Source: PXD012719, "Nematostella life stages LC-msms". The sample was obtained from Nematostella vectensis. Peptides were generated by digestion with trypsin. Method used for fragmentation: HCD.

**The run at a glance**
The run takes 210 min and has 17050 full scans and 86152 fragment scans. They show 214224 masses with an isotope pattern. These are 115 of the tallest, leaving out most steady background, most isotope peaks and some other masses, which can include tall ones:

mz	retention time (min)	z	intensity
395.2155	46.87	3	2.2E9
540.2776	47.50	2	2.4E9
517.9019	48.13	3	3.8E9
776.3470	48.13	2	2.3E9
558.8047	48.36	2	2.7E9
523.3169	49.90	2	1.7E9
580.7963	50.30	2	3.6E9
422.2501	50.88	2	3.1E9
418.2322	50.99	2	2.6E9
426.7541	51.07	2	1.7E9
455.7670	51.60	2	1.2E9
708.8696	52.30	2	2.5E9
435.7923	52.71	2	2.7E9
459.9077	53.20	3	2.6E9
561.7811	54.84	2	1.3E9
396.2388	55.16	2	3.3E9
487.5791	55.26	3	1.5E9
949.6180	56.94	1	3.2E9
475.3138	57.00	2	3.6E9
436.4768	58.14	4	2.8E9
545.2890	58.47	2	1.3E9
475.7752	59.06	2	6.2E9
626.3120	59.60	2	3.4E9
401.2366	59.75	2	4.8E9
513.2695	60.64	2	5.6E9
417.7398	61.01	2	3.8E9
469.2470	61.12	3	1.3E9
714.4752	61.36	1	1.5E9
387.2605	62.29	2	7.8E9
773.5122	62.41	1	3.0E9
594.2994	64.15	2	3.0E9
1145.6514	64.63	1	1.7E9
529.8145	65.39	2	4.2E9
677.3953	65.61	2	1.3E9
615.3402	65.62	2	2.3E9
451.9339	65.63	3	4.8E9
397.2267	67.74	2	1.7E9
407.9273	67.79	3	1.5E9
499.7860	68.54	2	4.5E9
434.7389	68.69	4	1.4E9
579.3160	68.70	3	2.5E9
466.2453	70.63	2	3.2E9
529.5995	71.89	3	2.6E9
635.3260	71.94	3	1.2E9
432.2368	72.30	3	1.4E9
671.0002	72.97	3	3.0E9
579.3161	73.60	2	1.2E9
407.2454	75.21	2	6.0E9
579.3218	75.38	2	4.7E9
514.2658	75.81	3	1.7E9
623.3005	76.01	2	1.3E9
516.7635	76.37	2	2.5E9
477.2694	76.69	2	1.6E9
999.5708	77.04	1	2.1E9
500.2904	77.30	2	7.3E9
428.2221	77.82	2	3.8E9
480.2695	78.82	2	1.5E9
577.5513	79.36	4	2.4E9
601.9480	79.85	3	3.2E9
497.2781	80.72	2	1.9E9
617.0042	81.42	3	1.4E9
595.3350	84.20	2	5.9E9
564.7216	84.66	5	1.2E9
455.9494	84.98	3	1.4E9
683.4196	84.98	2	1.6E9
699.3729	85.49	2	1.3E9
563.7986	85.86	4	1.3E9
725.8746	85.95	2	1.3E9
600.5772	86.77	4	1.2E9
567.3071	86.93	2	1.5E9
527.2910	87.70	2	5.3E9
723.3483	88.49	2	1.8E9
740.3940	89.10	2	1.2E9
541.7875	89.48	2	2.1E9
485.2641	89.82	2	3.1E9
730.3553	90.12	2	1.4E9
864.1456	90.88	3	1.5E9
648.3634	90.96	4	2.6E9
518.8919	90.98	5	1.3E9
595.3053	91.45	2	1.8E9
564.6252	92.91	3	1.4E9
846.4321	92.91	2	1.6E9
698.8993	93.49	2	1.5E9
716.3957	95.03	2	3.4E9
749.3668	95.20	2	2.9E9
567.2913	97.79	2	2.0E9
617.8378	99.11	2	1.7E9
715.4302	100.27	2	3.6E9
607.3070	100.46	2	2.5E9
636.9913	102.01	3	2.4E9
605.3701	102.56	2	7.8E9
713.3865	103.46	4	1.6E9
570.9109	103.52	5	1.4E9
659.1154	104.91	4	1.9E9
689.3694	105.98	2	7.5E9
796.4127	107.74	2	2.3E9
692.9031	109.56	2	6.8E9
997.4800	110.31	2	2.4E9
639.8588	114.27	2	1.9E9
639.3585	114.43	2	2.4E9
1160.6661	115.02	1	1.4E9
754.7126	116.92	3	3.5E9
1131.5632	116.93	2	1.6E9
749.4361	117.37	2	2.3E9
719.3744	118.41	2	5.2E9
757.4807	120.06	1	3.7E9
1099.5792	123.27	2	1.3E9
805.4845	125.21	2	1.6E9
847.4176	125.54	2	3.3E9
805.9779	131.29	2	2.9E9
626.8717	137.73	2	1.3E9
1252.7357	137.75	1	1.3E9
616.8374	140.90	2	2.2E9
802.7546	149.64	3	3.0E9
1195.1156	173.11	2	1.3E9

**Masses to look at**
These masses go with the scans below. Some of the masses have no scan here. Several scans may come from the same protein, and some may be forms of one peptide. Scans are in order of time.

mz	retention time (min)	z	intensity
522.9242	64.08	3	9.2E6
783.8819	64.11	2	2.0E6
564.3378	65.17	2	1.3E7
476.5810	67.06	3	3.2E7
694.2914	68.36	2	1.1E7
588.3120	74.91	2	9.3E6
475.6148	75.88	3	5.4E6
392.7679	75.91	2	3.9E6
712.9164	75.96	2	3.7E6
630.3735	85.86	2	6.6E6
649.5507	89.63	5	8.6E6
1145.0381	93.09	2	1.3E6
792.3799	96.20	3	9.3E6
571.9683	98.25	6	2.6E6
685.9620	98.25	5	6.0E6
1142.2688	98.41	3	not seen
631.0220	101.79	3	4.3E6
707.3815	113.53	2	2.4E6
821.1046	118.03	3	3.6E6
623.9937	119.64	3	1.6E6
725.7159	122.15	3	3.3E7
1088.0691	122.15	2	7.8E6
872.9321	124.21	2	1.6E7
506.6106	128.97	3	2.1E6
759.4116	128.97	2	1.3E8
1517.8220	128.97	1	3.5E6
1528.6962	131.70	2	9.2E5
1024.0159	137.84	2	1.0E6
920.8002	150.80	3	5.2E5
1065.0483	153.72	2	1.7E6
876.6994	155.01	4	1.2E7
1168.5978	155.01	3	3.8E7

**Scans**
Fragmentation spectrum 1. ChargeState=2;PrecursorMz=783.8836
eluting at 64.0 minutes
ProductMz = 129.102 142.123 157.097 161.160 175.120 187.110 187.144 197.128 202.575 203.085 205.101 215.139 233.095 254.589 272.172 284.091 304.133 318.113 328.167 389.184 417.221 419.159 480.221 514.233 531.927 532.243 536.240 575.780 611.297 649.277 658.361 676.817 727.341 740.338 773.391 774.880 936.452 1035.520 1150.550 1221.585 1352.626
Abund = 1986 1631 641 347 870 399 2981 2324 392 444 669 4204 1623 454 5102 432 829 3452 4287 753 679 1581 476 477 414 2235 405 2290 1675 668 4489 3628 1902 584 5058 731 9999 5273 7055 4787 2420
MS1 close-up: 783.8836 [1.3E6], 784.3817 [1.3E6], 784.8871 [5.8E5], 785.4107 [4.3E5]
Fragment matches:
- y1 +R, 175.120
- y2 +P, 272.172
- y6, 658.361
- y7 +D, 773.391
- y8 +Y, 936.452
- y9 +V, 1035.520
- y10 +D, 1150.550
- y10^2+, 575.780
- y11 +A, 1221.585
- y11^2+, 611.297
- y12 +M, 1352.626
- y12^2+, 676.817
- y13^2+ +T, 727.341
- b2 +LT, 215.139
- b4 +MA, 417.221
- b5 +D, 532.243
- b2-18, 197.128
- b3-18, 328.167
- b5-18, 514.233
- a2, 187.144
- precursor-18^2+, 774.880
- int. MA, 203.085
- int. TM-28, 205.101
- int. TM, 233.095
- int. TMA, 304.133
- int. MAD, 318.113
- int. TMAD, 419.159
Best hit: LTMADVYDSNGKPR, confident, 99%
Protein: Serine/threonine-protein phosphatase (NEMVEDRAFT_v1g245588, A7SJ38)

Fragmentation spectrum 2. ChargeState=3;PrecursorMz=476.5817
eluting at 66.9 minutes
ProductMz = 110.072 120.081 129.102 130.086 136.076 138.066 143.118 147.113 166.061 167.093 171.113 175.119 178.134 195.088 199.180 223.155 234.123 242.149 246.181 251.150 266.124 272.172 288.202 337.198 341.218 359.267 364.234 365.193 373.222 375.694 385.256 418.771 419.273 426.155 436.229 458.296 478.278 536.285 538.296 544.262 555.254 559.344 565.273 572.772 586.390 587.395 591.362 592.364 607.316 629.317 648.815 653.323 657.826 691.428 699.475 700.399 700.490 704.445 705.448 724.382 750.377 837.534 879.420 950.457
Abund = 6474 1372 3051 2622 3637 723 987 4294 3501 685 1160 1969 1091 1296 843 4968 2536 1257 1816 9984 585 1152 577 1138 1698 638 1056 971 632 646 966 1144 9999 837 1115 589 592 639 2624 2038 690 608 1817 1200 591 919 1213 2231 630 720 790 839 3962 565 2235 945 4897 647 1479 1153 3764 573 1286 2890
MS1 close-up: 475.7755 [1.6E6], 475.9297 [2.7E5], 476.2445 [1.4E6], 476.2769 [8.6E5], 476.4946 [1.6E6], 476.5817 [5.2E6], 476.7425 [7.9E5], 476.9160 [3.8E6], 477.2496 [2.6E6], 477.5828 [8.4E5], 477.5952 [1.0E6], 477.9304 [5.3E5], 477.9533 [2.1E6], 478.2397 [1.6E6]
Fragment matches:
- y1 +R, 175.119
- y2 +L, 288.202
- y4 +SY, 538.296
- y5 +D, 653.323
- y6 +P, 750.377
- y6^2+, 375.694
- y7 +E, 879.420
- y8 +A, 950.457
- y9^2+ +H, 544.262
- y10^2+ +G, 572.772
- y11^2+ +L, 629.317
- y12^2+ +G, 657.826
- b2 +IG, 171.113
- b4 +LG, 341.218
- b5 +H, 478.278
- y12-18^2+, 648.815
- a2, 143.118
- int. GHA, 266.124
- int. GLGH, 365.193
- Imm-H, 110.072
- Imm-Y, 136.076
Best hit: IGLGHAEPDSYLR, confident, 99%
Protein: Uncharacterized protein (NEMVEDRAFT_v1g247874, A7SX05)

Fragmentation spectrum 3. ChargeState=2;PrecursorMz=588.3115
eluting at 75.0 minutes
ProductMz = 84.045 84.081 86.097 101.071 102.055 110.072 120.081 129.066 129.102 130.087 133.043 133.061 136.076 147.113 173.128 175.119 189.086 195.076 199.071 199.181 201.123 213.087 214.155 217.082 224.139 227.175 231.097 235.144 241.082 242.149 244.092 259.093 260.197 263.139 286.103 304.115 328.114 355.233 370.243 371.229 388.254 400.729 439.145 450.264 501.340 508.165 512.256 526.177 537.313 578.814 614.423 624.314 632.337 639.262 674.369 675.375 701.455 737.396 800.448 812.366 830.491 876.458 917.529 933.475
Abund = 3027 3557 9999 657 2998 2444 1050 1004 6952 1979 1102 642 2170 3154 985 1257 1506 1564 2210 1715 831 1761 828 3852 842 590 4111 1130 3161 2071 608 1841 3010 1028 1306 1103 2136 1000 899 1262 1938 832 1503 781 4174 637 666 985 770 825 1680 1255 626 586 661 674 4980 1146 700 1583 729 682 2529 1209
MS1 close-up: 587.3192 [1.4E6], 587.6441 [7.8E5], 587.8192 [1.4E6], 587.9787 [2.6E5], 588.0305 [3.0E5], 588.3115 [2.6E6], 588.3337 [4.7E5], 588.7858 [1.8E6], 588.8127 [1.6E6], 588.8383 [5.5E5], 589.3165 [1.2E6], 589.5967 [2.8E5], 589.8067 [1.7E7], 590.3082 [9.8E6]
Fragment matches:
- y1 +K, 147.113
- y2 +L, 260.197
- y3 +Q, 388.254
- y4 +L, 501.340
- y5 +I, 614.423
- y6 +S, 701.455
- y7 +E, 830.491
- y8 +S, 917.529
- b2 +EE, 259.093
- y1-18, 129.102
- y1-17, 130.087
- y3-18, 370.243
- y3-17, 371.229
- y8-18^2+, 450.264
- b2-18, 241.082
- b3-18, 328.114
- a1, 102.055
- a2, 231.097
- int. SI-28, 173.128
- int. ES-28, 189.086
- int. ES-18, 199.071
- int. IL-28, 199.181
- int. SI, 201.123
- int. LQ-28, 214.155
- int. ES, 217.082
- int. IL, 227.175
- int. LQ, 242.149
- int. SES-18, 286.103
- int. SES, 304.115
- int. ILQ, 355.233
- Imm-E-18, 84.045
- Imm-K-17, 84.081
- Imm-L/I, 86.097
- Imm-Q, 101.071
Best hit: EESESILQLK, confident, 99%
Protein: Serine/threonine-protein phosphatase (NEMVEDRAFT_v1g245588, A7SJ38)

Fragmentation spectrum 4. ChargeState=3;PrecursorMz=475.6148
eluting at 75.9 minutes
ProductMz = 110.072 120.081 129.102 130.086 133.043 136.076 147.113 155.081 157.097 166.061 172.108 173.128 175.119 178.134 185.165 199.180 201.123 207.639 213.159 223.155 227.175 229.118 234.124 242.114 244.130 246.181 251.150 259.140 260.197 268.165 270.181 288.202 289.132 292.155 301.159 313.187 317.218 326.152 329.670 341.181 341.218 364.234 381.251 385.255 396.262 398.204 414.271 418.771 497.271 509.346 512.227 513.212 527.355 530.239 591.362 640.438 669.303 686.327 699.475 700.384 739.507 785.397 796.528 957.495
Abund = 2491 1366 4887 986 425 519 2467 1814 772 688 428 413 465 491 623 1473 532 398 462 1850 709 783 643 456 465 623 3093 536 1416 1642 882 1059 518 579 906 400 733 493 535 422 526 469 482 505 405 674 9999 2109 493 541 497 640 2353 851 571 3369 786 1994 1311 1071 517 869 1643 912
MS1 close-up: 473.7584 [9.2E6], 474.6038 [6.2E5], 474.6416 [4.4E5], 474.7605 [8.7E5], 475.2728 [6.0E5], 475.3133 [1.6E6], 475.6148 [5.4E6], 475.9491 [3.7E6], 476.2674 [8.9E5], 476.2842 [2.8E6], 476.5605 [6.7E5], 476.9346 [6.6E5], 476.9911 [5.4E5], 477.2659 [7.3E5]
Fragment matches:
- y1 +K, 147.113
- y2 +L, 260.197
- y3 +G, 317.218
- y4 +P, 414.271
- y4^2+, 207.639
- y5 +L, 527.355
- y6 +L, 640.438
- y7 +V, 739.507
- y8 +G, 796.528
- b2 +C(cam)K, 289.132
- b5 +PGS, 530.239
- b7 +VG, 686.327
- b8 +V, 785.397
- y1-18, 129.102
- y1-17, 130.086
- y4-18, 396.262
- b5-18, 512.227
- b5-17, 513.212
- b7-17, 669.303
- a1, 133.043
- int. PG, 155.081
- int. VG, 157.097
- int. VL-28, 185.165
- int. LL-28, 199.180
- int. VL, 213.159
- int. LL, 227.175
- int. PGS, 242.114
- int. GSV, 244.130
- int. LPG, 268.165
- int. GVL, 270.181
- int. PGSV, 341.181
- int. LLPG, 381.251
- int. PGSVG, 398.204
- int. PGSVGV, 497.271
Best hit: C(cam)KPGSVGVLLPGLK, confident, 99%
Protein: Luciferin 4-monooxygenase (NEMVEDRAFT_v1g234286, A7RP51)

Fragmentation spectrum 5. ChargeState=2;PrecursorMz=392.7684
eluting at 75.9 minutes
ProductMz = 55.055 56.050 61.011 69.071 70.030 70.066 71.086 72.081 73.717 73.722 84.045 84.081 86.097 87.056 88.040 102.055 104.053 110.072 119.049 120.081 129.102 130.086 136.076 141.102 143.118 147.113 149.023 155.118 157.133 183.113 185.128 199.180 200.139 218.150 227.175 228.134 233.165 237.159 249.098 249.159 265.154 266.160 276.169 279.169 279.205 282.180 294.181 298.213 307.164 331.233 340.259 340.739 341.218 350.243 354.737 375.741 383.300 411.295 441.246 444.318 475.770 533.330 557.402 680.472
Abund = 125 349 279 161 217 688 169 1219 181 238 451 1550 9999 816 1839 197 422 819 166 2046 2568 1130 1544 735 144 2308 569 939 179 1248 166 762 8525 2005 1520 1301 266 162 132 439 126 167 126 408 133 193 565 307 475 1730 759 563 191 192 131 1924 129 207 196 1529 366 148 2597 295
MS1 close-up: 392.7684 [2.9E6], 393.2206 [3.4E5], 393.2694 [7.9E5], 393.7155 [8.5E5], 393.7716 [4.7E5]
Fragment matches:
- y1 +K, 147.113
- y2 +A, 218.150
- y3 +L, 331.233
- y4 +L, 444.318
- y5 +L, 557.402
- y5^2+, 279.205
- b2 +NI, 228.134
- b3 +L, 341.218
- y1-18, 129.102
- y1-17, 130.086
- a1, 87.056
- a2, 200.139
- int. LA-28, 157.133
- int. LA, 185.128
- int. IL-28, 199.180
- int. IL, 227.175
- int. LLA, 298.213
- int. ILL, 340.259
- int. LLLA, 411.295
- Imm-K-17, 84.081
- Imm-L/I, 86.097
Best hit: NILLLAK, confident, 98%
Protein: VPS10 domain-containing protein (NEMVEDRAFT_v1g242499, A7S315)

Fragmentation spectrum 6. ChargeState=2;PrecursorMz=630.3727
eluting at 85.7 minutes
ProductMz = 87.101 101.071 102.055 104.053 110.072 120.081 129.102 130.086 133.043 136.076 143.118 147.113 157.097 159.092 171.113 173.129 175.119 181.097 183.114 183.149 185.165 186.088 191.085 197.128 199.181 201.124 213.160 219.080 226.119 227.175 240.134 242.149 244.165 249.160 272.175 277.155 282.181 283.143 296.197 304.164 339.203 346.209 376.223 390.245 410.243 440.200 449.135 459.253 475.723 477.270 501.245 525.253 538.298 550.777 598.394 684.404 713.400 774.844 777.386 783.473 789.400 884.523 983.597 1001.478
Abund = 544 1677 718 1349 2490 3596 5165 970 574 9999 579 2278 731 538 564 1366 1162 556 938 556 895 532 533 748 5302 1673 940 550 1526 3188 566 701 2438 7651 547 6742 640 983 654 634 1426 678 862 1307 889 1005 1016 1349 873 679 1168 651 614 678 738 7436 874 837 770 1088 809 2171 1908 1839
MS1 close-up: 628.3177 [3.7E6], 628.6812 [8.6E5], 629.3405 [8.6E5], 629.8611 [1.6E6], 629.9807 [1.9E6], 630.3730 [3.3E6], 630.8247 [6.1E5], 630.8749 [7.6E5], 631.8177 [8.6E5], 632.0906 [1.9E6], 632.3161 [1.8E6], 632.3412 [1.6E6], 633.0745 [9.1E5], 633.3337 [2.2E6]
Fragment matches:
- y1 +K, 147.113
- y3 +AQ, 346.209
- y6 +PQL, 684.404
- y7 +V, 783.473
- y8 +T, 884.523
- y9 +V, 983.597
- b2 +YL, 277.155
- b3 +V, 376.223
- b4 +T, 477.270
- y1-18, 129.102
- y1-17, 130.086
- a2, 249.160
- int. VT-28, 173.129
- int. VT-18, 183.114
- int. LV-28, 185.165
- int. VP, 197.128
- int. VT, 201.124
- int. LV, 213.160
- int. PQ, 226.119
- int. QL, 242.149
- int. PQL, 339.203
- int. PQLA, 410.243
- int. PQLAQ, 538.298
- Imm-Q, 101.071
- Imm-Y, 136.076
Best hit: YLVTVPQLAQK, confident, 99%
Protein: Luciferin 4-monooxygenase (NEMVEDRAFT_v1g234286, A7RP51)

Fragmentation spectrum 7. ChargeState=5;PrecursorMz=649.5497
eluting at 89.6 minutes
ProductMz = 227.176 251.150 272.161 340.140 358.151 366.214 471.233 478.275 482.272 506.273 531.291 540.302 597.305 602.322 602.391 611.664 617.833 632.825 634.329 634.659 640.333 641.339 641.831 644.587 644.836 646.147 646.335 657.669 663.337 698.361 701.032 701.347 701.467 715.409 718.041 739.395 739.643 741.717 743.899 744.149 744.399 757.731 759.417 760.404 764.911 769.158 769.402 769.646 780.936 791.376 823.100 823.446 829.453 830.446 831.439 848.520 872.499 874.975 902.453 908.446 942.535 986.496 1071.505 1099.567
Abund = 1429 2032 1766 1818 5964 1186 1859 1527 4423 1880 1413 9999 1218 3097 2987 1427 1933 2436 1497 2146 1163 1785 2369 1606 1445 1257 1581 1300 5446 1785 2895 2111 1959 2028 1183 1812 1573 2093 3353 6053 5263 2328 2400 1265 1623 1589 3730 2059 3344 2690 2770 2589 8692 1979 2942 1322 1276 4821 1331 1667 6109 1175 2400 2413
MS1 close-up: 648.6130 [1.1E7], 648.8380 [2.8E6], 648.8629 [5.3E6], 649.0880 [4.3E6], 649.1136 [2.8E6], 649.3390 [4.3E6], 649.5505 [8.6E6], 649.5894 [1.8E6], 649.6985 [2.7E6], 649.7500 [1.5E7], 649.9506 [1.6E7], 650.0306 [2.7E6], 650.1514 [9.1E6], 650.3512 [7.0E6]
Fragment matches:
- y4, 482.272
- y5 +D, 597.305
- y7 +GH, 791.376
- y18^3+, 634.329
- y19^3+ +S, 663.337
- y20^3+ +L, 701.032
- y22^3+ +GL, 757.731
- y24^3+ +PV, 823.100
- b3 +GLT, 272.161
- b7-18, 646.335
- b8-18, 759.417
- b10-18^2+, 478.275
- precursor-17^5+, 646.147
- y18^3+ iso1, 634.659
Best hit: GLTPTGHLPVGLLSGGKQEVQAALQGHDPTHK, probable, 90%
Protein: Serine/threonine-protein phosphatase (NEMVEDRAFT_v1g245588, A7SJ38)

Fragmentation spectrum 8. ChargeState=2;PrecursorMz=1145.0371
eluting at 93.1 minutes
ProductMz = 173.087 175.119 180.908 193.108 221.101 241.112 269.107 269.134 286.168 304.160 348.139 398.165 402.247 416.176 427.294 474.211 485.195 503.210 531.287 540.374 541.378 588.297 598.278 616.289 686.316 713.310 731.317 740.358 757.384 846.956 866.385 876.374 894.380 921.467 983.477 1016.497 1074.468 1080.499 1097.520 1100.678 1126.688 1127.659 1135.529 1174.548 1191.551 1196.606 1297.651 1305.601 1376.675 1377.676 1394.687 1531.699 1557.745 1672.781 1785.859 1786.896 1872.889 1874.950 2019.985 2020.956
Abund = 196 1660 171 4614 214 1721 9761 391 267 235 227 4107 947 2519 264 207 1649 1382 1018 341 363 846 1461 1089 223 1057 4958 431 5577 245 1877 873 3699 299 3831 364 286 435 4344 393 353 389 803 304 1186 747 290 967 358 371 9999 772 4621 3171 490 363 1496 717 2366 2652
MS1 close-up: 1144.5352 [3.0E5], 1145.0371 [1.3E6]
Fragment matches:
- y1 +R, 175.119
- y3 +NL, 402.247
- y4 +E, 531.287
- y6 +PE, 757.384
- y8 +PE, 983.477
- y9 +N, 1097.520
- y10 +V, 1196.606
- y11 +T, 1297.651
- y12 +P, 1394.687
- y13 +Y, 1557.745
- y14 +D, 1672.781
- y15 +I, 1785.859
- y16 +S, 1872.889
- y17 +F, 2019.985
- b2 +HM, 269.107
- b3 +F, 416.176
- b4 +S, 503.210
- b5 +I, 616.289
- b6 +D, 731.317
- b7 +Y, 894.380
- b10 +PTV, 1191.551
- b11 +N, 1305.601
- b13 +PE, 1531.699
- y6-17, 740.358
- y9-17, 1080.499
- y12-18, 1376.675
- y12-17, 1377.676
- b3-18, 398.165
- b4-18, 485.195
- b5-18, 598.278
- b6-18, 713.310
- b7-18, 876.374
- b9-18, 1074.468
- a2, 241.112
- a5, 588.297
- a7, 866.385
- precursor-18^2+, 1135.529
Best hit: HMFSIDYPTVNPEPEENLR picked at isotope +1, confident, 99%
Protein: Uncharacterized protein (NEMVEDRAFT_v1g247874, A7SX05)

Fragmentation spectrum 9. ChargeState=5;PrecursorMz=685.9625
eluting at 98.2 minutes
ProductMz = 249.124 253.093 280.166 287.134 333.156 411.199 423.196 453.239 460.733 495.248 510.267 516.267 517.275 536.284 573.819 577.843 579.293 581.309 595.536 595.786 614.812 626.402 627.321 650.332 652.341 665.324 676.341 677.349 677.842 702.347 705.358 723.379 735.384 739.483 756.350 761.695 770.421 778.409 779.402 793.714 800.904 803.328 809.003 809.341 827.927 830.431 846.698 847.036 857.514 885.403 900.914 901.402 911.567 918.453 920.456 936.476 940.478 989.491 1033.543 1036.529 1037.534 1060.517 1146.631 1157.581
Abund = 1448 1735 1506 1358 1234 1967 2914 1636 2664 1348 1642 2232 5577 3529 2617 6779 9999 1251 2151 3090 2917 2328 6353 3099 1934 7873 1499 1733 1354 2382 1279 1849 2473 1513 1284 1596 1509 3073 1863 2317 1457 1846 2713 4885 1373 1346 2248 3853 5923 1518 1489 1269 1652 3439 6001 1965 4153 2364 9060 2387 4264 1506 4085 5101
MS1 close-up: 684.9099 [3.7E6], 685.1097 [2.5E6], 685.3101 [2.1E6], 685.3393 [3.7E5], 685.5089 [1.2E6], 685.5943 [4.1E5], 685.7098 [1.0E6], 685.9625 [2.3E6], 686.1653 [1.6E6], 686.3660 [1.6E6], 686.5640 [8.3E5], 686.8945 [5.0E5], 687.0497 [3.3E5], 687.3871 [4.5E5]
Fragment matches:
- y9, 918.453
- y10 +A, 989.491
- y10^2+, 495.248
- y12 +PA, 1157.581
- y12^2+, 579.293
- y13^2+ +A, 614.812
- y14^2+ +A, 650.332
- y16^2+ +VA, 735.384
- y19^2+ +GGA, 827.927
- y22^2+ +PGA, 940.478
- y22^3+, 627.321
- b9, 920.456
- b9^2+, 460.733
- b10 +L, 1033.543
- b10^2+, 517.275
- b11 +I, 1146.631
- b11^2+, 573.819
- int. SAGA, 287.134
- int. PGAGGA, 411.199
Best hit: ALQGHNIADLILSAGAPGAGGAVAAAPAAGGEAKAEEK picked at isotope +1, probable, 90%
Protein: Large ribosomal subunit protein P1 (NEMVEDRAFT_v1g186829, A7S837)

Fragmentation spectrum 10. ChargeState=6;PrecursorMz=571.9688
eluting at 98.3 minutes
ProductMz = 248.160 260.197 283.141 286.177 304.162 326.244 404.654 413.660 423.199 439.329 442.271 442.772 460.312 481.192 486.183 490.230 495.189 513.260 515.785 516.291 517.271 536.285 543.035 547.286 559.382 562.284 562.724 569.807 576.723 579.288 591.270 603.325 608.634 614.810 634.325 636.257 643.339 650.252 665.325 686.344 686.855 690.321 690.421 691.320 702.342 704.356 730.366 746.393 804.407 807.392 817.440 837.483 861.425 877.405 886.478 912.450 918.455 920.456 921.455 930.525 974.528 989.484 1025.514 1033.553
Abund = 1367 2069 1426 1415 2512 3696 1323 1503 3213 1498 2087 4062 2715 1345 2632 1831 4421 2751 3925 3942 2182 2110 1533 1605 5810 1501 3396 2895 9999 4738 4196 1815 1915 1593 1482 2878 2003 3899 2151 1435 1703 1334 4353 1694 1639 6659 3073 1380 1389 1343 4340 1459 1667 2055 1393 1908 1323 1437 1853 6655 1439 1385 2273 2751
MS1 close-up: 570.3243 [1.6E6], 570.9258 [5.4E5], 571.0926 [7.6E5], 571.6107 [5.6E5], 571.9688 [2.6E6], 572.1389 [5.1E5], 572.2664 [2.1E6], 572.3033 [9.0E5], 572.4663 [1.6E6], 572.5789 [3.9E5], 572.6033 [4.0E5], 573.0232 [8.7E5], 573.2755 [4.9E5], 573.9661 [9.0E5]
Fragment matches:
- y7, 804.407
- y8 +G, 861.425
- y9 +G, 918.455
- y10 +A, 989.484
- y12^2+ +PA, 579.288
- y13^2+ +A, 614.810
- b9, 920.456
- b10 +L, 1033.553
- b10^2+, 517.271
- b9 iso1, 921.455
Best hit: ALQGHNIADLILSAGAPGAGGAVAAAPAAGGEAKAEEK picked at isotope +2, possible, 60%
Protein: Large ribosomal subunit protein P1 (NEMVEDRAFT_v1g186829, A7S837), if the peptide is right

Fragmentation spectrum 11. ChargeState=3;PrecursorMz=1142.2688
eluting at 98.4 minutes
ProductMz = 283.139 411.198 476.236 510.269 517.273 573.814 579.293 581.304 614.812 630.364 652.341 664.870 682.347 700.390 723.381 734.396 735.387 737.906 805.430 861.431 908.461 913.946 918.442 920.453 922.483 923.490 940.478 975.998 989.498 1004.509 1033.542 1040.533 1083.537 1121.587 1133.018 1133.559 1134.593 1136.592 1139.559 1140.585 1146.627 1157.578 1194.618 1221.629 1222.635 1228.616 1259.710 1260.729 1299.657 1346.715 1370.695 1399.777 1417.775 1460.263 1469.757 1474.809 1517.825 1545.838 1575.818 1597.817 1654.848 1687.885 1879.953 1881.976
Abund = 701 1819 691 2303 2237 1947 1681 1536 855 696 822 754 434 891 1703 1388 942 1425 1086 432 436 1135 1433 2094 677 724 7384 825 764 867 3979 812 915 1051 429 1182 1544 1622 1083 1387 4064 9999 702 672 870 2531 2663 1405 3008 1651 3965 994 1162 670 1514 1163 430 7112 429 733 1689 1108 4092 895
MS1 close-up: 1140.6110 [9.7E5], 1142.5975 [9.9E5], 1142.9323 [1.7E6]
Fragment matches:
- y4, 476.236
- y8, 861.431
- y9 +G, 918.442
- y10 +A, 989.498
- y12 +PA, 1157.578
- y12^2+, 579.293
- y13 +A, 1228.616
- y13^2+, 614.812
- y14 +A, 1299.657
- y15 +A, 1370.695
- y16 +V, 1469.757
- y16^2+, 735.387
- y18 +GA, 1597.817
- y19 +G, 1654.848
- y22 +PGA, 1879.953
- y22^2+, 940.478
- y23^2+ +A, 975.998
- y24^2+ +G, 1004.509
- y26^2+ +SA, 1083.537
- b7, 734.396
- b8 +A, 805.430
- b9 +D, 920.453
- b10 +L, 1033.542
- b10^2+, 517.273
- b11 +I, 1146.627
- b11^2+, 573.814
- b12 +L, 1259.710
- b12^2+, 630.364
- b14 +SA, 1417.775
- b15 +G, 1474.809
- b15^2+, 737.906
- b16 +A, 1545.838
- b26^2+, 1134.593
- y12-18, 1139.559
- b13-18^2+, 664.870
- b14-18, 1399.777
- b14-18^2+, 700.390
- precursor-17^3+, 1136.592
- int. GAPG, 283.139
- int. PGAGGA, 411.198
Best hit: ALQGHNIADLILSAGAPGAGGAVAAAPAAGGEAKAEEK, confident, 99%
Protein: Large ribosomal subunit protein P1 (NEMVEDRAFT_v1g186829, A7S837)

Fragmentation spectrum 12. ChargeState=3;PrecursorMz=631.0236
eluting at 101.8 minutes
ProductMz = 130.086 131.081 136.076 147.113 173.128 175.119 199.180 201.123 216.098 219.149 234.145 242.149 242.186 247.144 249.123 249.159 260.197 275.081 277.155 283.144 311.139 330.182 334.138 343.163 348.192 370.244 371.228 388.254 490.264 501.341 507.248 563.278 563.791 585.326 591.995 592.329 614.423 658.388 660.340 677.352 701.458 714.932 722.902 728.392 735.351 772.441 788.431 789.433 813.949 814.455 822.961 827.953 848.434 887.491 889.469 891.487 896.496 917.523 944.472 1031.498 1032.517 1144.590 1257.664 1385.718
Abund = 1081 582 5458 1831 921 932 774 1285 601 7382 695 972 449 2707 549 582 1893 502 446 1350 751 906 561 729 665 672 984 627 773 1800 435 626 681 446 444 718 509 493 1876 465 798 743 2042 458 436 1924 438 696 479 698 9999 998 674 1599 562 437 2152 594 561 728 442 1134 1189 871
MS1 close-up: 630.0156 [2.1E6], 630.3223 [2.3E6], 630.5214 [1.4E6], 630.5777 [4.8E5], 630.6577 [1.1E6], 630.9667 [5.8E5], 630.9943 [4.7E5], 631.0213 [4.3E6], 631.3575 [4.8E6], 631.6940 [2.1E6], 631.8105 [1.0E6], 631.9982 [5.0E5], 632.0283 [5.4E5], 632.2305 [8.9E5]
Relative to scan 3, the neutral mass is about 715.44 Da heavier. The peaks in common include scan 3's y1, y2, y3, y4, y5, y6 and y8.
Fragment matches:
- y1 +K, 147.113
- y2 +L, 260.197
- y3 +Q, 388.254
- y4 +L, 501.341
- y5 +I, 614.423
- y6 +S, 701.458
- y8 +SE, 917.523
- y12^2+, 722.902
- y13^2+ +V, 772.441
- y14^2+ +T, 822.961
- y15^2+ +F, 896.496
- b2 +VF, 247.144
- b3 +T, 348.192
- y1-17, 130.086
- y2-18, 242.186
- y3-18, 370.244
- y3-17, 371.228
- y14-18^2+, 813.949
- y14-17^2+, 814.455
- y15-18^2+, 887.491
- b3-18, 330.182
- a2, 219.149
- int. TV-28, 173.128
- int. TV, 201.123
- int. LQ, 242.149
- int. FT, 249.123
Best hit: VFTVLREESESILQLK, confident, 99%
Protein: Serine/threonine-protein phosphatase (NEMVEDRAFT_v1g245588, A7SJ38)

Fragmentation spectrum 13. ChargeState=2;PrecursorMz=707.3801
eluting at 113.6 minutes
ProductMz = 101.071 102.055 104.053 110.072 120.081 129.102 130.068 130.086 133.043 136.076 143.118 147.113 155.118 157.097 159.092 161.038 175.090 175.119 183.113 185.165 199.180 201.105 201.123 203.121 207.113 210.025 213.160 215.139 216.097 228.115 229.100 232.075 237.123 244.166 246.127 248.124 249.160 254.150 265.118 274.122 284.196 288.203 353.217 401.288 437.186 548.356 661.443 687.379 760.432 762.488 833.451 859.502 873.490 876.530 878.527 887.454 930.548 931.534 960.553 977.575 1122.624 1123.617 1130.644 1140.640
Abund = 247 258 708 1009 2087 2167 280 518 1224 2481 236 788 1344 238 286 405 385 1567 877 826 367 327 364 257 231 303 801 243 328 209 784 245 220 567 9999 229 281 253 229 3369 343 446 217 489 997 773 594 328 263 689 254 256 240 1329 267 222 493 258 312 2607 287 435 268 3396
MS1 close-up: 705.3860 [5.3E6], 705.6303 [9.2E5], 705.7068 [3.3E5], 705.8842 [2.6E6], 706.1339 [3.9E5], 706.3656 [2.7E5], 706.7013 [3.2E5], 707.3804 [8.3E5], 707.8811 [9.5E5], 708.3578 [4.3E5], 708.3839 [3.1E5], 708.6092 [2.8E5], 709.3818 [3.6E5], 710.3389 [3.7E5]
Fragment matches:
- y1 +R, 175.119
- y2 +L, 288.203
- y3 +L, 401.288
- y4 +F, 548.356
- y5 +L, 661.443
- y6 +T, 762.488
- y7 +N, 876.530
- y8 +T, 977.575
- y9 +Y, 1140.640
- b2 +C(cam)L, 274.122
- b3 +Y, 437.186
- y7-17, 859.502
- y8-17, 960.553
- y9-18, 1122.624
- y9-17, 1123.617
- a1, 133.043
- a2, 246.127
- int. TL, 215.139
- int. TN, 216.097
- int. YT-28, 237.123
- int. YT, 265.118
- Imm-F, 120.081
- Imm-Y, 136.076
Best hit: C(cam)LYTNTLFLLR, confident, 99%
Protein: Serine/threonine-protein phosphatase (NEMVEDRAFT_v1g245588, A7SJ38)

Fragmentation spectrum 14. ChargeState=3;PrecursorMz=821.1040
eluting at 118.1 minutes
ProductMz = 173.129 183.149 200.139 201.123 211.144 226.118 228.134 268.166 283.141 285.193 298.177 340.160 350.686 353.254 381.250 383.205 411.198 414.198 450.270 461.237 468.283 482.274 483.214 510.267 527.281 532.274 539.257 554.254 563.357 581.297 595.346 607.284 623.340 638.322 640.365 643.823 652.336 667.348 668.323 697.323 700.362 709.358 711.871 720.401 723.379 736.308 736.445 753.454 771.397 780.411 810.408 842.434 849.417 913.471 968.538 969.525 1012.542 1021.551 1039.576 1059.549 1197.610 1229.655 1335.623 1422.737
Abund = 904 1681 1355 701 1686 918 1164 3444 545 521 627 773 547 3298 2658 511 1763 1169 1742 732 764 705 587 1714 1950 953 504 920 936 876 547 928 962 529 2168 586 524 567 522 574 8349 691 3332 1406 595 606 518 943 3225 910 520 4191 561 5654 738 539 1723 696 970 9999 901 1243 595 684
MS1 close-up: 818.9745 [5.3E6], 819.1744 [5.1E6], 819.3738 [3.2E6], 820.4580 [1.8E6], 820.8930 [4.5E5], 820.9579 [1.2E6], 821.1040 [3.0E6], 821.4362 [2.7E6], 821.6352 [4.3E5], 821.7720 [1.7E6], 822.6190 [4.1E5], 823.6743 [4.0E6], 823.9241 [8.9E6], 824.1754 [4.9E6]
Fragment matches:
- y5, 461.237
- y6 +A, 532.274
- y8 +PA, 700.362
- y8^2+, 350.686
- y9 +A, 771.397
- y10 +A, 842.434
- y11 +A, 913.471
- y12 +V, 1012.542
- y15 +GGA, 1197.610
- y18 +PGA, 1422.737
- y18^2+, 711.871
- b2 +NI, 228.134
- b4 +AD, 414.198
- b5 +L, 527.281
- b6 +I, 640.365
- b7 +L, 753.454
- b10 +SAG, 968.538
- b11 +A, 1039.576
- y2-17, 201.123
- b6-17, 623.340
- a2, 200.139
- int. GAP, 226.118
- int. GAPG, 283.141
- int. PGAGG, 340.160
- int. PGAGGA, 411.198
Best hit: NIADLILSAGAPGAGGAVAAAPAAGGEAK, confident, 99%
Protein: Large ribosomal subunit protein P1 (NEMVEDRAFT_v1g186829, A7S837)

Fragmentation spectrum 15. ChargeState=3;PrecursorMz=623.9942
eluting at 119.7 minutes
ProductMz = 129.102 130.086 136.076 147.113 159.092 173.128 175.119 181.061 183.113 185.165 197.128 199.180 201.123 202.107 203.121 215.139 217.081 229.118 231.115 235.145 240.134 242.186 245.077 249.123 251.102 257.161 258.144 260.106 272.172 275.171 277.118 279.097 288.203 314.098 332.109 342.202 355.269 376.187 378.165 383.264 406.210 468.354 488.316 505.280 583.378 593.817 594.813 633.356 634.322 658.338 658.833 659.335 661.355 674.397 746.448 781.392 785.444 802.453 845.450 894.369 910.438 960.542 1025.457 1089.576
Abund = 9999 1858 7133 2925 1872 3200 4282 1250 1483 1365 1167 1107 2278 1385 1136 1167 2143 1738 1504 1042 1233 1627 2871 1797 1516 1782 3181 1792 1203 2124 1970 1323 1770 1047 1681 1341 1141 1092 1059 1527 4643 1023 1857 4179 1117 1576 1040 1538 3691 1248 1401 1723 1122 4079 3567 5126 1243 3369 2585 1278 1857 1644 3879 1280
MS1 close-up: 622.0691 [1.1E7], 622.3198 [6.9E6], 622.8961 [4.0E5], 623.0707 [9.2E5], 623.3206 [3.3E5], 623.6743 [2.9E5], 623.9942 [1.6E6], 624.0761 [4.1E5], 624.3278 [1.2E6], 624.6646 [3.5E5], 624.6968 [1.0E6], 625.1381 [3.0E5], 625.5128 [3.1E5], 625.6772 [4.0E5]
Fragment matches:
- y1 +K, 147.113
- y2 +Q, 275.171
- y3 +M, 406.210
- y4 +V, 505.280
- y5 +E, 634.322
- y6 +F, 781.392
- y7 +E, 910.438
- y8 +D, 1025.457
- b2 +IK, 242.186
- b3 +L, 355.269
- b4 +L, 468.354
- b5 +D, 583.378
- b6 +Y, 746.448
- b8 +VD, 960.542
- b9 +E, 1089.576
- y1-18, 129.102
- y1-17, 130.086
- y2-18, 257.161
- y2-17, 258.144
- int. LLD, 342.202
- int. FEV, 376.187
- int. DYV, 378.165
- Imm-Y, 136.076
Best hit: IKLLDYVDEFEVMQK, confident, 99%
Protein: VPS10 domain-containing protein (NEMVEDRAFT_v1g242499, A7S315)

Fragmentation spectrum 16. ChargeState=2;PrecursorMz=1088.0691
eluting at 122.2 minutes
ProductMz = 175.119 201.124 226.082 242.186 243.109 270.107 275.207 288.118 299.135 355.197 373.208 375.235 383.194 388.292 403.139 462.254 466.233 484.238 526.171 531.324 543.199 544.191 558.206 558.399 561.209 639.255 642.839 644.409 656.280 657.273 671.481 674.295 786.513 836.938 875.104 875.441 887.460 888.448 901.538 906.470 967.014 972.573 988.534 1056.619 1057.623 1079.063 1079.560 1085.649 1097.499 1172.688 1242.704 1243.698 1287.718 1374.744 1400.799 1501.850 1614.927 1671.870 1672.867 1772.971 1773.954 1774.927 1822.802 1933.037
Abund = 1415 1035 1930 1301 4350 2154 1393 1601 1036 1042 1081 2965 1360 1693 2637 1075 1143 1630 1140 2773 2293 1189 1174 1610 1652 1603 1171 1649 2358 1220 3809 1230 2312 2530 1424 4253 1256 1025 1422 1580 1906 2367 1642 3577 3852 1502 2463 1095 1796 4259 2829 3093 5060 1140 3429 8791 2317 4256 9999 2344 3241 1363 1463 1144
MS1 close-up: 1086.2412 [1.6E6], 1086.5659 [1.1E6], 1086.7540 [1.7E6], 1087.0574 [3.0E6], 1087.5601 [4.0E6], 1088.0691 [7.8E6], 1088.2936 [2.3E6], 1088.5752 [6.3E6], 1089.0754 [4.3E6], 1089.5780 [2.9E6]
Fragment matches:
- y2 +KK, 275.207
- y3 +L, 388.292
- y5 +GI, 558.399
- y6 +L, 671.481
- y7 +D, 786.513
- y8 +D, 901.538
- y9 +A, 972.573
- y10 +L, 1085.649
- y11 +S, 1172.688
- y12 +D, 1287.718
- y13 +L, 1400.799
- y14 +T, 1501.850
- y15 +I, 1614.927
- y18 +C(cam)GT, 1933.037
- y18^2+, 967.014
- b2 +NQ, 243.109
- b3 +C(cam), 403.139
- b5 +GT, 561.209
- b6 +I, 674.295
- b2-17, 226.082
- b5-18, 543.199
- b5-17, 544.191
- b6-18, 656.280
- b6-17, 657.273
- precursor-18^2+, 1079.063
- precursor-17^2+, 1079.560
- int. SL, 201.124
- int. LK, 242.186
- int. GTIT, 373.208
Best hit: NQC(cam)GTITLDSLADDLGILKK, confident, 99%
Protein: Uncharacterized protein (NEMVEDRAFT_v1g247874, A7SX05)

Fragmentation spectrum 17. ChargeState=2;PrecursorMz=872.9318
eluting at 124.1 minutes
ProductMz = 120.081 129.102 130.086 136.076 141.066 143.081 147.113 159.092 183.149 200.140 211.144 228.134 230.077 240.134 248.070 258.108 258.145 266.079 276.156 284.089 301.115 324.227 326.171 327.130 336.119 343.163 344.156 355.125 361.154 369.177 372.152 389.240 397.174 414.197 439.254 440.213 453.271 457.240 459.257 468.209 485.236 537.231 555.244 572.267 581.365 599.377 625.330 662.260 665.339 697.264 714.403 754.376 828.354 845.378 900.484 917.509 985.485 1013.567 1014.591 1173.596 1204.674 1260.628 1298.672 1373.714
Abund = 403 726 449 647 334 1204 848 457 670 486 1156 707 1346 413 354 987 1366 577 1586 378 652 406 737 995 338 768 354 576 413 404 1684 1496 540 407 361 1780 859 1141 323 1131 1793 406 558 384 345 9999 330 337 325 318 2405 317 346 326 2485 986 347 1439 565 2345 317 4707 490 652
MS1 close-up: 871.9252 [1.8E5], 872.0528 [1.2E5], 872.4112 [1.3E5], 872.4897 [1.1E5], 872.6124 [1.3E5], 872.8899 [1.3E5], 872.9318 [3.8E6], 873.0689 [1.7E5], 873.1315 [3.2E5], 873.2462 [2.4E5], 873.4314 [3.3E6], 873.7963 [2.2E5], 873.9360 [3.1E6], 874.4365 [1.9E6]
Fragment matches:
- y1 +K, 147.113
- y2 +E, 276.156
- y3 +L, 389.240
- y5 +PL, 599.377
- y6 +D, 714.403
- y7 +W, 900.484
- y8 +L, 1013.567
- y9 +C(cam), 1173.596
- y10 +S, 1260.628
- y11 +L, 1373.714
- b2 +AA, 143.081
- b3 +D, 258.108
- b4 +N, 372.152
- b5 +L, 485.236
- b6 +S, 572.267
- b8 +C(cam)L, 845.378
- y1-18, 129.102
- y1-17, 130.086
- y2-18, 258.145
- y5-18, 581.365
- b4-17, 355.125
- b5-17, 468.209
- b6-17, 555.244
- b8-17, 828.354
- a4, 344.156
- a5, 457.240
- int. PL-28, 183.149
- int. NL-28, 200.140
- int. PL, 211.144
- int. NL, 228.134
- int. DN, 230.077
- int. SC(cam), 248.070
- int. ADN, 301.115
- int. PLL, 324.227
- int. DPL, 326.171
- int. DNL, 343.163
- int. LSC(cam), 361.154
- int. ADNL, 414.197
- int. DPLL, 439.254
- int. PLLE, 453.271
- Imm-W, 159.092
Best hit: AADNLSC(cam)LWDPLLEK, confident, 99%
Protein: Uncharacterized protein (NEMVEDRAFT_v1g247874, A7SX05)

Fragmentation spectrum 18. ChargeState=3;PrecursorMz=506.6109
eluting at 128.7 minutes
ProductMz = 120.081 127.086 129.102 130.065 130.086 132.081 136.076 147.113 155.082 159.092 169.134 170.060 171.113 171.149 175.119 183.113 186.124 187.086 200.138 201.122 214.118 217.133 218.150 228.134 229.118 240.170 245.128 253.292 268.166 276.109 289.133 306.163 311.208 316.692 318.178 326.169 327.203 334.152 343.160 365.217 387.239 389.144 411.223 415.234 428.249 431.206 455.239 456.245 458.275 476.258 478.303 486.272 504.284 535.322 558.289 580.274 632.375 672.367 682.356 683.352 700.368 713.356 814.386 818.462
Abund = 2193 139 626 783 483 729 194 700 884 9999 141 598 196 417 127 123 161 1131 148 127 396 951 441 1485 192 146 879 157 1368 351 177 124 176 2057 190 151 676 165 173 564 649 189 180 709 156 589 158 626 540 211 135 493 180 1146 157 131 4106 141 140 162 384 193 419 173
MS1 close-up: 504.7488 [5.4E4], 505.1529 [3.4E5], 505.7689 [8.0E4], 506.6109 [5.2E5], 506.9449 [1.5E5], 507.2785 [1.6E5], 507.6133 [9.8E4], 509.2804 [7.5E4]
Fragment matches:
- y1 +K, 147.113
- y2 +A, 218.150
- y3 +F, 365.217
- y3^2+, 183.113
- y4 +L, 478.303
- y5 +G, 535.322
- y5^2+, 268.166
- y6 +P, 632.375
- y6^2+, 316.692
- y7 +W, 818.462
- b2 +IN, 228.134
- b3 +V, 327.203
- b4 +E, 456.245
- b6 +PF, 700.368
- y1-18, 129.102
- y1-17, 130.086
- y2-17, 201.122
- b6-18, 682.356
- a2, 200.138
- a4, 428.249
- a6, 672.367
- int. PG-28, 127.086
- int. PG, 155.082
- int. GL, 171.113
- int. NV-28, 186.124
- int. NV, 214.118
- int. PF-28, 217.133
- int. VE, 229.118
- int. PF, 245.128
- int. VEP, 326.169
- int. NVE, 343.160
- int. PGLF, 415.234
- int. PFW, 431.206
- int. PGLFA, 486.272
- Imm-F, 120.081
- Imm-W, 159.092
Best hit: INVEPFWPGLFAK, confident, 99%
Protein: Large ribosomal subunit protein P1 (NEMVEDRAFT_v1g186829, A7S837)

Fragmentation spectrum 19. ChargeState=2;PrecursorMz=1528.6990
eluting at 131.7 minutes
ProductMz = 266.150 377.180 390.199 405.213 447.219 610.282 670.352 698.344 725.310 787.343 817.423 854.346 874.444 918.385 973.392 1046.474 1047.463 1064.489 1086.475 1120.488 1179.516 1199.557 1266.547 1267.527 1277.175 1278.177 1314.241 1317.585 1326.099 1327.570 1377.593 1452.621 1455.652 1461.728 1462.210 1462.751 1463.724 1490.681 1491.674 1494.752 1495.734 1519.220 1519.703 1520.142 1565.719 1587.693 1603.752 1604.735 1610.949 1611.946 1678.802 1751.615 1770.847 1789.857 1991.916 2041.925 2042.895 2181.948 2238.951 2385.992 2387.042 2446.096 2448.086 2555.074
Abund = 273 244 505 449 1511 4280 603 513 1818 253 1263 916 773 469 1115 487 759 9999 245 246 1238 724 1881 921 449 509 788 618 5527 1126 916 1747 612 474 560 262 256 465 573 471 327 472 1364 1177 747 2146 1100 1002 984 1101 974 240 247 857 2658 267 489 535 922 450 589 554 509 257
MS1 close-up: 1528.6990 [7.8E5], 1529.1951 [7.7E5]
Fragment matches:
- y3 +NEK, 390.199
- y4 +G, 447.219
- y5 +Y, 610.282
- y6 +D, 725.310
- y7 +E, 854.346
- y9 +PL, 1064.489
- y10 +D, 1179.516
- y11 +S, 1266.547
- y12 +W, 1452.621
- y13 +L, 1565.719
- y14 +L, 1678.802
- y18, 2181.948
- y19 +G, 2238.951
- y20 +F, 2385.992
- y23^2+ +PPA, 1326.099
- b3 +FKE, 405.213
- b6 +PPA, 670.352
- b7 +F, 817.423
- b8 +G, 874.444
- b12, 1377.593
- b13 +L, 1490.681
- b14 +L, 1603.752
- b15 +W, 1789.857
- b17 +SD, 1991.916
- b21, 2446.096
- y9-18, 1046.474
- y9-17, 1047.463
- y23-17^2+, 1317.585
- precursor-18^2+, 1519.220
- precursor-17^2+, 1519.703
- int. PPA, 266.150
- b13 iso1, 1491.674
Best hit: FKEPPAFGPMC(cam)DLLWSDPLEDYGNEK picked at isotope +1, confident, 99%
Protein: Serine/threonine-protein phosphatase (NEMVEDRAFT_v1g245588, A7SJ38)

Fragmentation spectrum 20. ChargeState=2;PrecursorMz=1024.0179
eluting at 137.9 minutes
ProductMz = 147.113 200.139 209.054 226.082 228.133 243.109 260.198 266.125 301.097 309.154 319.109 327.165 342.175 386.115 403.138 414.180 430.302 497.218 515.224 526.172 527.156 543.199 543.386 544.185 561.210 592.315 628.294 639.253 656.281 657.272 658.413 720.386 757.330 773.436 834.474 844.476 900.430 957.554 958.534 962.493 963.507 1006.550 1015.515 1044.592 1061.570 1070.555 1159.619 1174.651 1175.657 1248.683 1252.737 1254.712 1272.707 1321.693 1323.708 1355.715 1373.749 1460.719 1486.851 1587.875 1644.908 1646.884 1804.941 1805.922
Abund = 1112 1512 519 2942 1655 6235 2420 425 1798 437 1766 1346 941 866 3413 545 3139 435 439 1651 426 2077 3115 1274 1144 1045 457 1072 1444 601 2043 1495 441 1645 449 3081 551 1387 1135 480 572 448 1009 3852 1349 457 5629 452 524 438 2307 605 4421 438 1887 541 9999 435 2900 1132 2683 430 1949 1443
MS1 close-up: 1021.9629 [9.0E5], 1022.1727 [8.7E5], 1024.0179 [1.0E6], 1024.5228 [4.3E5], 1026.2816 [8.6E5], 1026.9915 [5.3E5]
Against scan 16, this peptide measures about 128.10 Da lighter. Recurring here: scan 16's b2, b3 and b5. Moved by the same mass: scan 16's y3 to 260.198 (y2 here), y5 to 430.302 (y4 here), y6 to 543.386 (y5 here), y7 to 658.413 (y6 here), y8 to 773.436 (y7 here).
Fragment matches:
- y1 +K, 147.113
- y2 +L, 260.198
- y4 +GI, 430.302
- y5 +L, 543.386
- y6 +D, 658.413
- y7 +D, 773.436
- y8 +A, 844.476
- y9 +L, 957.554
- y10 +S, 1044.592
- y11 +D, 1159.619
- y12 +L, 1272.707
- y13 +T, 1373.749
- y15 +TI, 1587.875
- y16 +G, 1644.908
- y17 +C(cam), 1804.941
- b2 +NQ, 243.109
- b3 +C(cam), 403.138
- b5 +GT, 561.210
- b2-17, 226.082
- b3-17, 386.115
- b5-18, 543.199
- b5-17, 544.185
- b6-18, 656.281
- b6-17, 657.272
- b7-18, 757.330
- precursor-17^2+, 1015.515
- int. C(cam)GT-18, 301.097
- int. C(cam)GT, 319.109
Best hit: NQC(cam)GTITLDSLADDLGILK, confident, 99%
Protein: Uncharacterized protein (NEMVEDRAFT_v1g247874, A7SX05)

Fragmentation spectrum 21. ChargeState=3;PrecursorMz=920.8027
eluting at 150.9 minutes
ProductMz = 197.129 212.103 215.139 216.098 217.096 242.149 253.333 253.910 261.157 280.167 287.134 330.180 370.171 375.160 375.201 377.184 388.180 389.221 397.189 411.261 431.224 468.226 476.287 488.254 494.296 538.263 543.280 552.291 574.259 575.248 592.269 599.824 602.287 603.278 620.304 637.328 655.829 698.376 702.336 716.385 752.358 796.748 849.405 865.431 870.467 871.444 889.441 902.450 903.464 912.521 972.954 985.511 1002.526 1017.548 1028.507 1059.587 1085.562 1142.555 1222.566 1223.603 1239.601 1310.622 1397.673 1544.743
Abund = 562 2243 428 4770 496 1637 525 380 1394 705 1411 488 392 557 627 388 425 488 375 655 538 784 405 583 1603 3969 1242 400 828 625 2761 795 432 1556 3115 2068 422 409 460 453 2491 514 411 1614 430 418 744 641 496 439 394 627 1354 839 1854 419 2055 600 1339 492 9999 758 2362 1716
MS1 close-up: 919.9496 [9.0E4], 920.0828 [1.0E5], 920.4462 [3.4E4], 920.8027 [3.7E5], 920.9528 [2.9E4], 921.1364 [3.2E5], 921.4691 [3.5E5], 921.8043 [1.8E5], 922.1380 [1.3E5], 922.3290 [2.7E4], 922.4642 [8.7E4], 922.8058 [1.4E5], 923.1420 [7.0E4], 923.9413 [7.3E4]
Fragment matches:
- y2 +NK, 261.157
- y3 +N, 375.201
- y4 +Y, 538.263
- y5 +V, 637.328
- y6 +D, 752.358
- y7 +L, 865.431
- y8 +Y, 1028.507
- y9 +N, 1142.555
- y10 +P, 1239.601
- y10^2+, 620.304
- y11 +A, 1310.622
- y11^2+, 655.829
- y12 +S, 1397.673
- y13 +F, 1544.743
- b2 +SQ, 216.098
- b3 +A, 287.134
- b4 +T, 388.180
- b6 +GF, 592.269
- b9 +PSL, 889.441
- b10 +I, 1002.526
- y10-17, 1222.566
- b4-18, 370.171
- b6-18, 574.259
- b6-17, 575.248
- b9-18, 871.444
- b10-17, 985.511
- b11-18, 1085.562
- int. IT-18, 197.129
- int. PN, 212.103
- int. IT, 215.139
- int. VYN, 377.184
- int. PSLI, 411.261
- int. PNYL, 488.254
- int. PNYLD, 603.278
Best hit: SQATGFPSLITIFSAPNYLDVYNNK, confident, 99%
Protein: Serine/threonine-protein phosphatase (NEMVEDRAFT_v1g245588, A7SJ38)

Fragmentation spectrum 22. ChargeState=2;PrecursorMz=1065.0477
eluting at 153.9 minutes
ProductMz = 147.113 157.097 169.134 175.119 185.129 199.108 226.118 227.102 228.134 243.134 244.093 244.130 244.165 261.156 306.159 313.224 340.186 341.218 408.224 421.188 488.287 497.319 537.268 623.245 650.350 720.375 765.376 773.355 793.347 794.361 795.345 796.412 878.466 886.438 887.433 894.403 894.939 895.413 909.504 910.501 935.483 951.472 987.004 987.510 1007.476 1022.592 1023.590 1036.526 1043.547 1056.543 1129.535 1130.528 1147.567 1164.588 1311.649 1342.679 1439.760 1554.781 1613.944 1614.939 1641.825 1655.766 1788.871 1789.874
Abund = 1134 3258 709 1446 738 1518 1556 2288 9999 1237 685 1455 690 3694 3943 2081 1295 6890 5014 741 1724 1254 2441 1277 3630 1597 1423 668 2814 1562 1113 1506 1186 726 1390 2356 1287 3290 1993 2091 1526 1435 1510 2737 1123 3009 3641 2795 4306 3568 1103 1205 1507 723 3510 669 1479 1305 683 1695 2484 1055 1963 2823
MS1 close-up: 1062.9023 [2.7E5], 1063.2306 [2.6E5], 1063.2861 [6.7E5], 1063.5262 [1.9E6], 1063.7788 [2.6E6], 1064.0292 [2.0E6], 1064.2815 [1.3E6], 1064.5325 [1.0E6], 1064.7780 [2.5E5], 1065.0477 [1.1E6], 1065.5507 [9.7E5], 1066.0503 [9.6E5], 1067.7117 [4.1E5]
Fragment matches: nothing assigned
Best hit: not identified

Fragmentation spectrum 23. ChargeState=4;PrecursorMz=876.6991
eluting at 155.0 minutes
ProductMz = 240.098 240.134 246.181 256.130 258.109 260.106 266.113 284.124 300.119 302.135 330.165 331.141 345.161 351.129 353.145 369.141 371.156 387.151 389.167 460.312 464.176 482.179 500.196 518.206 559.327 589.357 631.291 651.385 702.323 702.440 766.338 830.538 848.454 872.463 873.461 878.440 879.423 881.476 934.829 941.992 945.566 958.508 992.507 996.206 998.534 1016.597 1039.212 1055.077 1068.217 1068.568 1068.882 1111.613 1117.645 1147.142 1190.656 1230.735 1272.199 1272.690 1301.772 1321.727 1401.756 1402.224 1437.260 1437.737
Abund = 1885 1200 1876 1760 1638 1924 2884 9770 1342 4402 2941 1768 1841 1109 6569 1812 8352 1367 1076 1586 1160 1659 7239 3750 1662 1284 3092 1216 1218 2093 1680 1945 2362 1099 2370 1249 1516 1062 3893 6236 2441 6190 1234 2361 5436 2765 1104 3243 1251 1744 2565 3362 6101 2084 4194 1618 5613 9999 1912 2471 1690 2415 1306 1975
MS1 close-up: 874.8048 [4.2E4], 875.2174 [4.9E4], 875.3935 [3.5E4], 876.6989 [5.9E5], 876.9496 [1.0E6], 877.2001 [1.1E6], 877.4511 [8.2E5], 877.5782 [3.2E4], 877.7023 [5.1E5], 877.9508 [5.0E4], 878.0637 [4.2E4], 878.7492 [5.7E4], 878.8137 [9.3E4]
Fragment matches:
- y2 +VK, 246.181
- y4 +TL, 460.312
- y5 +E, 589.357
- y6 +I, 702.440
- y7 +K, 830.538
- y8 +D, 945.566
- y9 +A, 1016.597
- y10 +T, 1117.645
- y10^2+, 559.327
- y11 +I, 1230.735
- y12 +A, 1301.772
- y12^2+, 651.385
- y16^2+, 873.461
- y17^2+ +H, 941.992
- y18^2+ +L, 998.534
- y19^2+ +I, 1055.077
- y20^2+ +L, 1111.613
- y21^2+ +A, 1147.142
- y22^2+ +S, 1190.656
- y23^2+ +Y, 1272.199
- y23^3+, 848.454
- y24^2+ +V, 1321.727
- y24^3+, 881.476
- y25^2+ +C(cam), 1401.756
- y25^3+, 934.829
- y26^2+ +A, 1437.260
- y26^3+, 958.508
- y27^3+ +L, 996.206
- y28^3+ +E, 1039.212
- y29^3+ +S, 1068.217
- b3 +(ac)-AST, 302.135
- b4 +S, 389.167
- b5 +E, 518.206
- b6 +L, 631.291
- b7 +A, 702.323
- b3-18, 284.124
- b4-18, 371.156
- b5-18, 500.196
- int. C(cam)V, 260.106
- int. SEL, 330.165
- int. AC(cam)V, 331.141
- int. LAC(cam), 345.161
- y23^2+ iso1, 1272.690
Best hit: (ac)-ASTSELAC(cam)VYSALILHDDDVAITADKIETLVK, confident, 99%
Protein: Large ribosomal subunit protein P1 (NEMVEDRAFT_v1g186829, A7S837)

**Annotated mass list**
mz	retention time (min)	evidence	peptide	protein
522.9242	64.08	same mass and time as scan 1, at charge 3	LTMADVYDSNGKPR	Serine/threonine-protein phosphatase (A7SJ38)
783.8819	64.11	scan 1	LTMADVYDSNGKPR	Serine/threonine-protein phosphatase (A7SJ38)
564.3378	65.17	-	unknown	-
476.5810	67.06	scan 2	IGLGHAEPDSYLR	Uncharacterized protein (A7SX05)
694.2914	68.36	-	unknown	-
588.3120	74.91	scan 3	EESESILQLK	Serine/threonine-protein phosphatase (A7SJ38)
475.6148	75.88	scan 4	C(cam)KPGSVGVLLPGLK	Luciferin 4-monooxygenase (A7RP51)
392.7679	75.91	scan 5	NILLLAK	VPS10 domain-containing protein (A7S315)
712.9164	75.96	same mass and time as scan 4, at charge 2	C(cam)KPGSVGVLLPGLK	Luciferin 4-monooxygenase (A7RP51)
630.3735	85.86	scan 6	YLVTVPQLAQK	Luciferin 4-monooxygenase (A7RP51)
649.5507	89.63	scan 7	GLTPTGHLPVGLLSGGKQEVQAALQGHDPTHK	Serine/threonine-protein phosphatase (A7SJ38)
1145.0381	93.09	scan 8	HMFSIDYPTVNPEPEENLR picked at isotope +1	Uncharacterized protein (A7SX05)
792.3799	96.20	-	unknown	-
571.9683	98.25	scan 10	ALQGHNIADLILSAGAPGAGGAVAAAPAAGGEAKAEEK picked at isotope +2 (uncertain)	Large ribosomal subunit protein P1 (A7S837), if the peptide is right
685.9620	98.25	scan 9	ALQGHNIADLILSAGAPGAGGAVAAAPAAGGEAKAEEK picked at isotope +1	Large ribosomal subunit protein P1 (A7S837)
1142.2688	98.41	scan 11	ALQGHNIADLILSAGAPGAGGAVAAAPAAGGEAKAEEK	Large ribosomal subunit protein P1 (A7S837)
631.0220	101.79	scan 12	VFTVLREESESILQLK	Serine/threonine-protein phosphatase (A7SJ38)
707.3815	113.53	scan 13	C(cam)LYTNTLFLLR	Serine/threonine-protein phosphatase (A7SJ38)
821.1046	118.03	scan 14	NIADLILSAGAPGAGGAVAAAPAAGGEAK	Large ribosomal subunit protein P1 (A7S837)
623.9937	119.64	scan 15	IKLLDYVDEFEVMQK	VPS10 domain-containing protein (A7S315)
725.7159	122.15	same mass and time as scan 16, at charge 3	NQC(cam)GTITLDSLADDLGILKK	Uncharacterized protein (A7SX05)
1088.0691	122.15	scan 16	NQC(cam)GTITLDSLADDLGILKK	Uncharacterized protein (A7SX05)
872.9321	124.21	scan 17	AADNLSC(cam)LWDPLLEK	Uncharacterized protein (A7SX05)
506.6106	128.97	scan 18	INVEPFWPGLFAK	Large ribosomal subunit protein P1 (A7S837)
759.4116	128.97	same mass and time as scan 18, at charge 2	INVEPFWPGLFAK	Large ribosomal subunit protein P1 (A7S837)
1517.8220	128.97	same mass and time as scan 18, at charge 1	INVEPFWPGLFAK	Large ribosomal subunit protein P1 (A7S837)
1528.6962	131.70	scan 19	FKEPPAFGPMC(cam)DLLWSDPLEDYGNEK picked at isotope +1	Serine/threonine-protein phosphatase (A7SJ38)
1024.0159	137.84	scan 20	NQC(cam)GTITLDSLADDLGILK	Uncharacterized protein (A7SX05)
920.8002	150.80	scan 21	SQATGFPSLITIFSAPNYLDVYNNK	Serine/threonine-protein phosphatase (A7SJ38)
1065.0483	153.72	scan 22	unknown	-
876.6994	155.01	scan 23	(ac)-ASTSELAC(cam)VYSALILHDDDVAITADKIETLVK	Large ribosomal subunit protein P1 (A7S837)
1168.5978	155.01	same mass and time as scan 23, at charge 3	(ac)-ASTSELAC(cam)VYSALILHDDDVAITADKIETLVK	Large ribosomal subunit protein P1 (A7S837)

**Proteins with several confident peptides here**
- Scans 1, 3, 7, 12, 13, 19 and 21: 7 peptides of Serine/threonine-protein phosphatase (NEMVEDRAFT_v1g245588, A7SJ38). These scans cover residues 7-20, 116-126, 196-221, 272-296 and 387-434 of its 461 residues.
- Scans 2, 8, 16, 17 and 20: 5 peptides of Uncharacterized protein (NEMVEDRAFT_v1g247874, A7SX05). These scans cover residues 159-178, 181-199, 205-217 and 225-239 of its 271 residues.
- Scans 4 and 6: 2 peptides of Luciferin 4-monooxygenase (NEMVEDRAFT_v1g234286, A7RP51). These scans cover residues 120-130 and 344-357 of its 534 residues.
- Scans 5 and 15: 2 peptides of VPS10 domain-containing protein (NEMVEDRAFT_v1g242499, A7S315). These scans cover residues 141-147 and 309-323 of its 743 residues.
- Scans 9, 11, 14, 18 and 23: 4 peptides of Large ribosomal subunit protein P1 (NEMVEDRAFT_v1g186829, A7S837). These scans cover residues 2-33 and 37-87 of its 110 residues. Scan 10 may belong here too.